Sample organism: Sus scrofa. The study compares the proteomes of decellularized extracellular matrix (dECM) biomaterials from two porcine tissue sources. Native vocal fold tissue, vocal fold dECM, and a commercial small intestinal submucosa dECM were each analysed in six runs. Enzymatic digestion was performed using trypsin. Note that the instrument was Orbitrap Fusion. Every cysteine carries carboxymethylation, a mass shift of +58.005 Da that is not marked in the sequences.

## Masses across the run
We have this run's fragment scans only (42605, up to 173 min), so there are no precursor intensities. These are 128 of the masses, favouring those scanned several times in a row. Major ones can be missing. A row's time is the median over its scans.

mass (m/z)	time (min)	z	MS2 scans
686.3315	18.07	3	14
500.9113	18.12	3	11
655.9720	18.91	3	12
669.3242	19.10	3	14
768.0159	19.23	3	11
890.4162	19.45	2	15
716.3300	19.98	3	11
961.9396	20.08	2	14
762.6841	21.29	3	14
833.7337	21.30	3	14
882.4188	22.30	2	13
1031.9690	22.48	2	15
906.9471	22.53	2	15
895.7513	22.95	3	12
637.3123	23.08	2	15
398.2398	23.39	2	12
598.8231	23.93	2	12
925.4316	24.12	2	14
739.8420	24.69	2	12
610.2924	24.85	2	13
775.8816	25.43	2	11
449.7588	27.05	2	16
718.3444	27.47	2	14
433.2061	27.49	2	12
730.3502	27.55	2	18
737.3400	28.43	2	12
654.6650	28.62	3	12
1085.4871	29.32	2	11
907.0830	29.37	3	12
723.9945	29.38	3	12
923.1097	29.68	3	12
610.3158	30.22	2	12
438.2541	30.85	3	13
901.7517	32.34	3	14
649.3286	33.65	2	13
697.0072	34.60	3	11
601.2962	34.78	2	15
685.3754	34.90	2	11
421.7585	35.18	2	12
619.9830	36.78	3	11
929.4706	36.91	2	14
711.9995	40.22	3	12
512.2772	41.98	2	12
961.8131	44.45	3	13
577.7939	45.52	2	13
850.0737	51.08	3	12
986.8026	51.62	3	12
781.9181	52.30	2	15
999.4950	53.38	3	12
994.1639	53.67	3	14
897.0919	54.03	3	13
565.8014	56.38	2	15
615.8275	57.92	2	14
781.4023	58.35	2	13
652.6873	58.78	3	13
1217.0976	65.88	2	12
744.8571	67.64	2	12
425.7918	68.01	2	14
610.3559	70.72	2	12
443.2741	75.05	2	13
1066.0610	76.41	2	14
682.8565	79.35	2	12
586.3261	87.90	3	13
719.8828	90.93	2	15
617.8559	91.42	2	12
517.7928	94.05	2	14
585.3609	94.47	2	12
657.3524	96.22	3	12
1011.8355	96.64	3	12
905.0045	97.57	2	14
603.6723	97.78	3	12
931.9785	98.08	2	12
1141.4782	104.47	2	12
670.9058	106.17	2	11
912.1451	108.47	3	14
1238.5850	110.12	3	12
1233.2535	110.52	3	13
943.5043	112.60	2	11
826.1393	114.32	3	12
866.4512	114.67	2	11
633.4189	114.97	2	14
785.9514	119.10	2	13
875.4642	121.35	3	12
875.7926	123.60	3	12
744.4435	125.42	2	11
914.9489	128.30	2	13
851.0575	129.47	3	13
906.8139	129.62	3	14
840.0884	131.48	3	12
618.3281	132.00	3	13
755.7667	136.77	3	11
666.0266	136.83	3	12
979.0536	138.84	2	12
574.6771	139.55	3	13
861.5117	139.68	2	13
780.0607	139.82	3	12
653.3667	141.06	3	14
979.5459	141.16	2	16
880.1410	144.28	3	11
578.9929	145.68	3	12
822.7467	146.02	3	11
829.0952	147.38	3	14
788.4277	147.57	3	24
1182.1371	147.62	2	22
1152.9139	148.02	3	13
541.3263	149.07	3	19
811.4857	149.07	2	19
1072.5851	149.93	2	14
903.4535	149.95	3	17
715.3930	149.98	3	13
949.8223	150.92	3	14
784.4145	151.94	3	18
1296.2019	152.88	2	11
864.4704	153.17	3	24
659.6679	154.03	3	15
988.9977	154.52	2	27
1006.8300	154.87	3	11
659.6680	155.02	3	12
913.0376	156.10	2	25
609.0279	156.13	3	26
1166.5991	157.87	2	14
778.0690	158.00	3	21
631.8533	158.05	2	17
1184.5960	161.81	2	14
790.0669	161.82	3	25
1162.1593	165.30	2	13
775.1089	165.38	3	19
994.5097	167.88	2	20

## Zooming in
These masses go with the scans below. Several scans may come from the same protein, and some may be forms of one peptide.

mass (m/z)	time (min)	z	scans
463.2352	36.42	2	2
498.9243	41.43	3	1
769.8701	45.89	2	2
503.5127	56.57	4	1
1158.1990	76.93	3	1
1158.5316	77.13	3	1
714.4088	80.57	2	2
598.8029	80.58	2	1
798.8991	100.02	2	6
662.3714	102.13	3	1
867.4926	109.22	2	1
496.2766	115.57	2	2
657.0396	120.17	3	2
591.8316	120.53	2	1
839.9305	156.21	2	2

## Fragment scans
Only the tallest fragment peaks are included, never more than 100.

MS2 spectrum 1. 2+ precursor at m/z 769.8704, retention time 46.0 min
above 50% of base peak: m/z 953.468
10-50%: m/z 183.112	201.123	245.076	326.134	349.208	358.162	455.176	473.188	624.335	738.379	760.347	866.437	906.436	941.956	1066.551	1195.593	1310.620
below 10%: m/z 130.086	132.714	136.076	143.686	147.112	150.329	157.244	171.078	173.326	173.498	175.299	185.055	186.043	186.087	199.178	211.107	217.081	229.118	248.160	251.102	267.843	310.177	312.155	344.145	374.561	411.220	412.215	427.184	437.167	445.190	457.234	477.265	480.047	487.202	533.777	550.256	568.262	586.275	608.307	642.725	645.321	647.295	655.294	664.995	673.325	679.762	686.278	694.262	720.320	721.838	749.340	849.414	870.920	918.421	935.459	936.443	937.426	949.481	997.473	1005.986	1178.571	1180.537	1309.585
Annotated peaks:
mz,ion
953.468,y8
201.123,a2
245.076,DE internal
1066.551,y9
1310.620,y11
738.379,y6
866.437,y7
455.176,b4-18
326.134,b3-18
349.208,y3
473.188,b4
358.162,DEL internal
624.335,y5
1195.593,y10
477.265,y4
936.443,y8-17
211.107,b2-18
655.294,b6-18
147.112,y1
849.414,y7-17
229.118,b2
248.160,y2
344.145,b3
586.275,b5
935.459,y8-18
1178.571,y10-17
217.081,DE-28 internal
130.086,y1-17
647.295,y11-17^2+
445.190,a4
568.262,b5-18
533.777,y9^2+
Candidate sequences: {"EVDELSQNFQTTK": "very high"}
Source protein: Niban 1/2/3 domain-containing protein (A0A8D0MTK6)

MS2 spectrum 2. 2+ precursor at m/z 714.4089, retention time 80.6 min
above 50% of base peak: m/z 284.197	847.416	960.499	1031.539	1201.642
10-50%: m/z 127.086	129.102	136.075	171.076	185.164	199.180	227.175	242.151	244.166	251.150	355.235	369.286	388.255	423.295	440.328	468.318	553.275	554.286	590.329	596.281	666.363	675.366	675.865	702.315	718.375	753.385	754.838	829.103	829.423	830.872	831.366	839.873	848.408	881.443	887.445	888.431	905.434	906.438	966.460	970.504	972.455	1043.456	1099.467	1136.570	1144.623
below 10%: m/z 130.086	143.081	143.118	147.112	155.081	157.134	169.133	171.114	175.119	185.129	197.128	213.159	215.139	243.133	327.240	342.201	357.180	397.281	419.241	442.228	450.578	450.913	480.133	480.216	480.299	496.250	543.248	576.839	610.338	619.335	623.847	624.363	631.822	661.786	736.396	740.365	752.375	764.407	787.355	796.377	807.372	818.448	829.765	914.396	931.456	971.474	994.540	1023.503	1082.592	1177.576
Annotated peaks:
mz,ion
1031.539,y10
847.416,y8
1201.642,y12
960.499,y9
284.197,b3
199.180,a2
718.375,y7
355.235,LGLA internal
227.175,b2
369.286,a4
468.318,b5
129.102,y1-18
242.151,GLA internal
388.255,y4
1144.623,y11
147.112,y1
397.281,b4
130.086,y1-17
Candidate sequences: {"ILGLAIESQDAGIK": "very high"}
Source protein: Synaptosomal-associated protein (SNAP23, A0A287AHK8)

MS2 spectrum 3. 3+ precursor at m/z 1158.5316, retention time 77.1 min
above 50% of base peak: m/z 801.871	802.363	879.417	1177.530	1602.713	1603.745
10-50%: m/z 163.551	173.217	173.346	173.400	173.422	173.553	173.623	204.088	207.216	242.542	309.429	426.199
Annotated peaks:
mz,ion
1177.530,y11
1602.713,y15
801.871,y15^2+
879.417,b18^2+
426.199,PEAQ internal
Candidate sequences: {"ETHPPAPEAEAGEAELGALPEAQPACGELSEGTR picked at isotope +1": "low"}
Source protein: Niban 1/2/3 domain-containing protein (A0A8D0MTK6), if the peptide is right

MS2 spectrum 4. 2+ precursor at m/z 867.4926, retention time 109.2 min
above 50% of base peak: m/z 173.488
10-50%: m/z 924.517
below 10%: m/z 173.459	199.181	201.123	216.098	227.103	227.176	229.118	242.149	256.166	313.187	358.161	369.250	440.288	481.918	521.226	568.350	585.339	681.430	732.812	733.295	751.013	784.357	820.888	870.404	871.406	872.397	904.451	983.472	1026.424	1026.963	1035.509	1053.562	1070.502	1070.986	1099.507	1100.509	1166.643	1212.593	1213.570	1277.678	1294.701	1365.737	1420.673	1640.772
Annotated peaks:
mz,ion
924.517,y8
1053.562,y9
1166.643,y10
585.339,y5
1365.737,y12
1294.701,y11
369.250,b4
256.166,b3
681.430,b7
568.350,b6
440.288,b5
1277.678,y11-17
313.187,LAQ internal
Candidate sequences: {"AALLAQLEPLEPEALR": "high"}
Source protein: UDP-N-acetylglucosamine pyrophosphorylase 1 like 1 (A0A8D1C189)

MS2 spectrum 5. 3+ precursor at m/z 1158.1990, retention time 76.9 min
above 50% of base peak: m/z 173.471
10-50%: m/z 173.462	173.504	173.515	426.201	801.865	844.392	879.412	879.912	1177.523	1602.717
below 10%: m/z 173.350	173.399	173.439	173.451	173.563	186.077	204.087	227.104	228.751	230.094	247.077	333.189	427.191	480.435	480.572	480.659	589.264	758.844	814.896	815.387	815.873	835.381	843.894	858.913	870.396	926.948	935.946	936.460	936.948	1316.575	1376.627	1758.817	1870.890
Annotated peaks:
mz,ion
1602.717,y15
1177.523,y11
801.865,y15^2+
426.201,PEAQ internal
879.912,b18^2+ isotope
879.412,b18^2+
844.392,b17^2+ isotope
843.894,b17^2+
815.387,b16^2+
1376.627,y13
758.844,b15^2+
1870.890,b19
589.264,y11^2+
870.396,b18-18^2+
935.946,b19^2+
1316.575,b13
333.189,y3
926.948,b19-18^2+
Candidate sequences: {"ETHPPAPEAEAGEAELGALPEAQPACGELSEGTR": "high"}
Source protein: Niban 1/2/3 domain-containing protein (A0A8D0MTK6)

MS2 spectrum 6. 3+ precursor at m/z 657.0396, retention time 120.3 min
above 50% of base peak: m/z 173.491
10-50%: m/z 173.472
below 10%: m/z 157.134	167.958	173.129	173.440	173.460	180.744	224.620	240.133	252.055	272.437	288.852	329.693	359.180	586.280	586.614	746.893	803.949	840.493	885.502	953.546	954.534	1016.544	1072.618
Annotated peaks:
mz,ion
885.502,y8
1016.544,y9
840.493,b7
329.693,y6^2+
224.620,y4^2+
Candidate sequences: {"LKELLDQLMNLPLDSVK": "high"}
Source protein: Niban 1/2/3 domain-containing protein (A0A8D0MTK6)

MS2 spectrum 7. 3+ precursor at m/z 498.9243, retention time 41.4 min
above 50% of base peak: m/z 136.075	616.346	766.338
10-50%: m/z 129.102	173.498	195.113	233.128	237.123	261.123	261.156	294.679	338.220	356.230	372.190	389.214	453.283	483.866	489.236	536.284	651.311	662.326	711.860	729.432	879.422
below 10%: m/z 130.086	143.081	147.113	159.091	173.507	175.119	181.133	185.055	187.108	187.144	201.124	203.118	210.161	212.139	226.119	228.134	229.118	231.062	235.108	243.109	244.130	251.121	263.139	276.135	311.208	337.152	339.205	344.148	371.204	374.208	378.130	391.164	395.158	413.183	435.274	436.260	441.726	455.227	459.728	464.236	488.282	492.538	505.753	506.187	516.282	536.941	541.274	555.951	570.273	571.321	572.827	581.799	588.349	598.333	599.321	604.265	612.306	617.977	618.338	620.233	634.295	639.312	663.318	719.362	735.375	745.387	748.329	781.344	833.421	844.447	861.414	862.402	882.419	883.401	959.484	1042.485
Annotated peaks:
mz,ion
616.346,b5
766.338,y6
136.075,imm(Y)
356.230,b3
453.283,b4
879.422,y7
651.311,y5
536.284,y4
233.128,PY-28 internal
261.156,y2
489.236,PYLD internal
129.102,y1-18
195.113,y3^2+
261.123,PY internal
338.220,b3-18
372.190,y3-17
389.214,y3
729.432,b6
371.204,y3-18
598.333,b5-18
339.205,b3-17
748.329,y6-18
244.130,y2-17
599.321,b5-17
861.414,y7-18
226.119,QP internal
862.402,y7-17
570.273,y9^2+
374.208,PYL internal
604.265,PYLDD internal
378.130,DDF internal
959.484,b8
276.135,FQ internal
435.274,b4-18
229.118,LD internal
147.113,y1
1042.485,y8
231.062,DD internal
436.260,b4-17
391.164,DFQ internal
506.187,DDFQ internal
588.349,a5
201.124,LD-28 internal
210.161,b2-18
344.148,LDD internal
228.134,VQ internal
130.086,y1-17
243.109,QN internal
Candidate sequences: {"KVQPYLDDFQNK": "very high"}
Source protein: Apolipoprotein A-I (APOA1, P18648)

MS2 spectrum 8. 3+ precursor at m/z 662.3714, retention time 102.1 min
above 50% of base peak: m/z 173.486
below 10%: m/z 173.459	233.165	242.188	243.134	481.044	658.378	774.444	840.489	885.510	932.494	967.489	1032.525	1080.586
Annotated peaks:
mz,ion
658.378,y6
885.510,y8
840.489,b7
242.188,b2
Candidate sequences: {"LKELLDQLM[Oxidation]NLPLDSVK": "high"}
Source protein: Niban 1/2/3 domain-containing protein (A0A8D0MTK6)

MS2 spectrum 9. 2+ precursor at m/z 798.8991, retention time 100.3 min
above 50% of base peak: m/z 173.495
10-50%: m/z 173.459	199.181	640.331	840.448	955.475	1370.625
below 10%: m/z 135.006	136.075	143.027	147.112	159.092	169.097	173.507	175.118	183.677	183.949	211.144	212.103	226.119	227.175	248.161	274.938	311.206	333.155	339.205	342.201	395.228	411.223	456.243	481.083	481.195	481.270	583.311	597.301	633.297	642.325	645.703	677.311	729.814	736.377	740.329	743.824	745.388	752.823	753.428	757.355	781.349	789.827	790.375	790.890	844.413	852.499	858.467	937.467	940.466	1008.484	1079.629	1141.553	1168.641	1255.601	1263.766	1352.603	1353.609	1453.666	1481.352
Annotated peaks:
mz,ion
955.475,y9
1370.625,y12
199.181,a2
640.331,y6
840.448,y8
1141.553,y10
790.375,precursor-17^2+
227.175,b2
1255.601,y11
342.201,b3
159.092,imm(W)
642.325,b5
395.228,y3
1353.609,y12-17
248.161,y2
757.355,b6
937.467,y9-18
583.311,y5
1352.603,y12-18
740.329,b6-17
456.243,b4
677.311,y12-17^2+
147.112,y1
Candidate sequences: {"LLDNWDSLGSTFTK": "very high"}
Source protein: Apolipoprotein A-I (APOA1, P18648)

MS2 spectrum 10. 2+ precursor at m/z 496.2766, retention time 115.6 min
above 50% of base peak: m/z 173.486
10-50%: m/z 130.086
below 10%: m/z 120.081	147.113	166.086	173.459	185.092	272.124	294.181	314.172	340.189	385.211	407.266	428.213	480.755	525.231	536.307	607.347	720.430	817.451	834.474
Annotated peaks:
mz,ion
130.086,y1-17
272.124,b3
607.347,y5
720.430,y6
314.172,y3-17
147.113,y1
385.211,b4
Candidate sequences: {"AEALLYPSK": "moderate"}
Source protein: Claudin (CLDN20, C3VMW6), if the peptide is right

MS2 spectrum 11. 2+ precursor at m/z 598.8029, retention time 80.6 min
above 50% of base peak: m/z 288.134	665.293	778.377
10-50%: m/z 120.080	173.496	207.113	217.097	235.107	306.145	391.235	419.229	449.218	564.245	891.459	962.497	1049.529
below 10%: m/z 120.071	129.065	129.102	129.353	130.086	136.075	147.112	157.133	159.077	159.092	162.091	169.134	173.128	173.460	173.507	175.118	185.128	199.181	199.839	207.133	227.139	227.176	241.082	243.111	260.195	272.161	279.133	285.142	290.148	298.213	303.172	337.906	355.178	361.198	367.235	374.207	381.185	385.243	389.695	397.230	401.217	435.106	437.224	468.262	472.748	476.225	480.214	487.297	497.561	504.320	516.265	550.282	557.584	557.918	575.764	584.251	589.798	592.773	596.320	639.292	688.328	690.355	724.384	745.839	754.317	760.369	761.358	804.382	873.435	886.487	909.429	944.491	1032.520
Annotated peaks:
mz,ion
778.377,y6
665.293,y5
288.134,b3-18
962.497,y8
891.459,y7
120.080,imm(F)
217.097,b2-18
207.113,a2
564.245,y4
1049.529,y9
391.235,a4
306.145,b3
449.218,y3
235.107,b2
419.229,b4
175.118,y1
760.369,y6-18
157.133,AL-28 internal
272.161,SAL internal
185.128,AL internal
385.243,SALL internal
401.217,b4-18
472.748,y8-18^2+
199.181,LL-28 internal
227.176,LL internal
437.224,y7-18^2+
944.491,y8-18
389.695,y6^2+
589.798,precursor-18^2+
516.265,y9-18^2+
298.213,ALL internal
159.077,SA internal
Candidate sequences: {"FSALLTDCIR": "very high"}
Source protein: Niban 1/2/3 domain-containing protein (A0A8D0MTK6)

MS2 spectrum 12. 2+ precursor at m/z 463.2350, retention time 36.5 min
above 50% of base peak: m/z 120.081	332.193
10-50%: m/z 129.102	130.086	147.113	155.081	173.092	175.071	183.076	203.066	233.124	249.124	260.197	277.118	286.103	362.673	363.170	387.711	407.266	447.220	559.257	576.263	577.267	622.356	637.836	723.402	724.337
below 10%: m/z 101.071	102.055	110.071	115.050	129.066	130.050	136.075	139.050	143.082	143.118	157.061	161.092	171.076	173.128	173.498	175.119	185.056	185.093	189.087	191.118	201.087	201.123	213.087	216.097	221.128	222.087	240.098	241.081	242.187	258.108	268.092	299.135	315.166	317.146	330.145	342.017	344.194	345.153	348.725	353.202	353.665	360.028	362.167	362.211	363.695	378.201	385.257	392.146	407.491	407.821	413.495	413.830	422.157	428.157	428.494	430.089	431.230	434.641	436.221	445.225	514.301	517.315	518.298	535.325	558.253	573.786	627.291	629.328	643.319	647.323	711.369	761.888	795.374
Annotated peaks:
mz,ion
120.081,imm(F)
622.356,y5
175.071,a2
723.402,y6
147.113,y1
129.102,y1-18
407.266,y3
130.086,y1-17
203.066,b2
260.197,y2
286.103,b3-18
535.325,y4
353.202,y6-18^2+
518.298,y4-17
101.071,imm(Q)
317.146,TSQ internal
185.056,b2-18
299.135,TSQ-18 internal
517.315,y4-18
242.187,y2-18
Candidate sequences: {"DSTSQFLK": "very high"}
Source protein: Niban 1/2/3 domain-containing protein (A0A8D0MTK6)

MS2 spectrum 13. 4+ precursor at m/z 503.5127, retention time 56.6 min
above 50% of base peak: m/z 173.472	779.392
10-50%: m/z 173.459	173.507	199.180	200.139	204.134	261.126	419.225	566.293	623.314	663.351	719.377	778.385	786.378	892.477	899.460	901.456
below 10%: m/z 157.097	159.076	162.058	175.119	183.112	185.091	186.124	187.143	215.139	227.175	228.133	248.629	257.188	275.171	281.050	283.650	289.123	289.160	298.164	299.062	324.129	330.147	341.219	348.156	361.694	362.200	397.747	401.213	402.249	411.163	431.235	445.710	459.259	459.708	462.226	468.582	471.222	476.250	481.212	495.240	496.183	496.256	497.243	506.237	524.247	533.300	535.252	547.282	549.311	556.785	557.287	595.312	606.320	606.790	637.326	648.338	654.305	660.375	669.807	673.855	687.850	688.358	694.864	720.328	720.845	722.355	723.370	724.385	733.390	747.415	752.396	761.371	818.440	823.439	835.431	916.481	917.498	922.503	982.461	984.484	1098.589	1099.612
Annotated peaks:
mz,ion
419.225,y5
566.293,y6
899.460,b8
623.314,b6
786.378,b7
204.134,y2
362.200,y4
984.484,y10
506.237,b5-18
723.370,b13^2+
275.171,y3
476.250,KPSY internal
283.650,y6^2+
637.326,y7
411.163,b4
524.247,b5
159.076,a2
401.213,y5-18
606.320,b11^2+
348.156,PSY internal
687.850,b12^2+
694.864,y13^2+
557.287,y11^2+ isotope
556.785,y11^2+
330.147,PSY-18 internal
186.124,y2-18
324.129,b3
Candidate sequences: {"GEHSIVYLKPSYAFGSAGK": "very high"}
Source protein: peptidylprolyl isomerase (A0A8D1LK55)

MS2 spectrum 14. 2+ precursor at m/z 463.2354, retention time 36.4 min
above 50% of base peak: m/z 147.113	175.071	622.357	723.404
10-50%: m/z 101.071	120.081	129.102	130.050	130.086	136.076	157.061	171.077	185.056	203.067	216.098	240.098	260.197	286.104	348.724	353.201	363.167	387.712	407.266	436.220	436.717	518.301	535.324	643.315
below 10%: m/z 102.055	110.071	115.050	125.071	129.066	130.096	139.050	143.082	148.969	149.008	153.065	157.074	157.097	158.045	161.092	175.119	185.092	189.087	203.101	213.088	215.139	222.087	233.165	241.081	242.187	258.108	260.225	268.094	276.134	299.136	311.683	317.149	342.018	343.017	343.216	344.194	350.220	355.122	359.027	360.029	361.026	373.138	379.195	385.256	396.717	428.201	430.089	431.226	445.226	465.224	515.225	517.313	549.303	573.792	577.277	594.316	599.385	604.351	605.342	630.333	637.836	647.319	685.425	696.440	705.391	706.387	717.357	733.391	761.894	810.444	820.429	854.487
Same precursor as scan 12 and at about the same time. The peaks in common include scan 12's b2, y1, y2, y3, y4, y5 and y6.
Annotated peaks:
mz,ion
175.071,a2
622.357,y5
723.404,y6
147.113,y1
130.086,y1-17
407.266,y3
203.067,b2
129.102,y1-18
260.197,y2
363.167,SQF internal
120.081,imm(F)
535.324,y4
286.104,b3-18
353.201,y6-18^2+
518.301,y4-17
216.098,SQ internal
101.071,imm(Q)
171.077,ST-18 internal
185.056,b2-18
517.313,y4-18
161.092,ST-28 internal
189.087,ST internal
396.717,y7-18^2+
705.391,y6-18
810.444,y7
311.683,y5^2+
242.187,y2-18
604.351,y5-18
276.134,QF internal
373.138,b4-18
Candidate sequences: {"DSTSQFLK": "very high"}
Source protein: Niban 1/2/3 domain-containing protein (A0A8D0MTK6)

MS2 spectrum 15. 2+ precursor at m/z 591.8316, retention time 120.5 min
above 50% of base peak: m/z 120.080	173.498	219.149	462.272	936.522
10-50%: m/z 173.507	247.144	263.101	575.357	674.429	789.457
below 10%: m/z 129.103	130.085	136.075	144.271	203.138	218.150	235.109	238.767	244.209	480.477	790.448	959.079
Annotated peaks:
mz,ion
219.149,a2
936.522,y8
120.080,imm(F)
462.272,y4
789.457,y7
247.144,b2
674.429,y6
575.357,y5
129.103,y1-18
218.150,y2
130.085,y1-17
Candidate sequences: {"FVFDVLPFAK": "very high"}
Source protein: UDP-N-acetylglucosamine pyrophosphorylase 1 like 1 (A0A8D1C189)

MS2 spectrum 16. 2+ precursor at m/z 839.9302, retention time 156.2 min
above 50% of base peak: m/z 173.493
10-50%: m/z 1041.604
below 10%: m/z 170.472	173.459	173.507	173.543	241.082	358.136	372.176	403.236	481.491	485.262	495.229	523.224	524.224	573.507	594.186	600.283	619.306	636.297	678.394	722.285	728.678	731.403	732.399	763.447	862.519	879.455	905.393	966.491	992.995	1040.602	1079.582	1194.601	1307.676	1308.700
Annotated peaks:
mz,ion
966.491,y8
372.176,b3
1194.601,y10
879.455,y7
732.399,y6
619.306,y5
485.262,b4
1307.676,y11
241.082,b2-18
1079.582,y9
600.283,b5
403.236,y3
Candidate sequences: {"[Acetyl]-SEILDLSFLSEVER": "very high"}
Source protein: Synaptotagmin-like protein 4 (SYTL4, A0A8D1Y5H9)

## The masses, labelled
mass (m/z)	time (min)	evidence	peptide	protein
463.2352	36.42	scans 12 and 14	DSTSQFLK	Niban 1/2/3 domain-containing protein (A0A8D0MTK6)
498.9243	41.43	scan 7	KVQPYLDDFQNK	APOA1
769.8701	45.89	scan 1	EVDELSQNFQTTK	Niban 1/2/3 domain-containing protein (A0A8D0MTK6)
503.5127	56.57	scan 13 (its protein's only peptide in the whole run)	GEHSIVYLKPSYAFGSAGK	peptidylprolyl isomerase (A0A8D1LK55) (rests on one peptide)
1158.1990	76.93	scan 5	ETHPPAPEAEAGEAELGALPEAQPACGELSEGTR	Niban 1/2/3 domain-containing protein (A0A8D0MTK6)
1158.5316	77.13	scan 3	ETHPPAPEAEAGEAELGALPEAQPACGELSEGTR picked at isotope +1 (uncertain)	Niban 1/2/3 domain-containing protein (A0A8D0MTK6), if the peptide is right
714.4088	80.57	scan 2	ILGLAIESQDAGIK	SNAP23
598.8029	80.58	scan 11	FSALLTDCIR	Niban 1/2/3 domain-containing protein (A0A8D0MTK6)
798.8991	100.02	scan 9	LLDNWDSLGSTFTK	APOA1
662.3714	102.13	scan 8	LKELLDQLM[Oxidation]NLPLDSVK	Niban 1/2/3 domain-containing protein (A0A8D0MTK6)
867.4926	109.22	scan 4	AALLAQLEPLEPEALR	UDP-N-acetylglucosamine pyrophosphorylase 1 like 1 (A0A8D1C189)
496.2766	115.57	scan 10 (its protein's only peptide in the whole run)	AEALLYPSK (uncertain)	CLDN20, if the peptide is right (rests on one peptide)
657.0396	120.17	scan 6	LKELLDQLMNLPLDSVK	Niban 1/2/3 domain-containing protein (A0A8D0MTK6)
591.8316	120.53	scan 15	FVFDVLPFAK	UDP-N-acetylglucosamine pyrophosphorylase 1 like 1 (A0A8D1C189)
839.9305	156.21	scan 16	[Acetyl]-SEILDLSFLSEVER	SYTL4

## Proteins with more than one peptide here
- Scans 1, 5, 6, 8, 11, 12 and 14: 5 peptides of Niban 1/2/3 domain-containing protein (A0A8D0MTK6). These scans cover residues 53-60, 187-196, 372-384, 389-405 and 778-811 of its 934 residues. Scan 3 may belong here too.
- Scans 4 and 15: 2 peptides of UDP-N-acetylglucosamine pyrophosphorylase 1 like 1 (A0A8D1C189). These scans cover residues 32-47 and 384-393 of its 587 residues.
- Scans 7 and 9: 2 peptides of Apolipoprotein A-I (APOA1, P18648). These scans cover residues 69-82 and 119-130 of its 265 residues.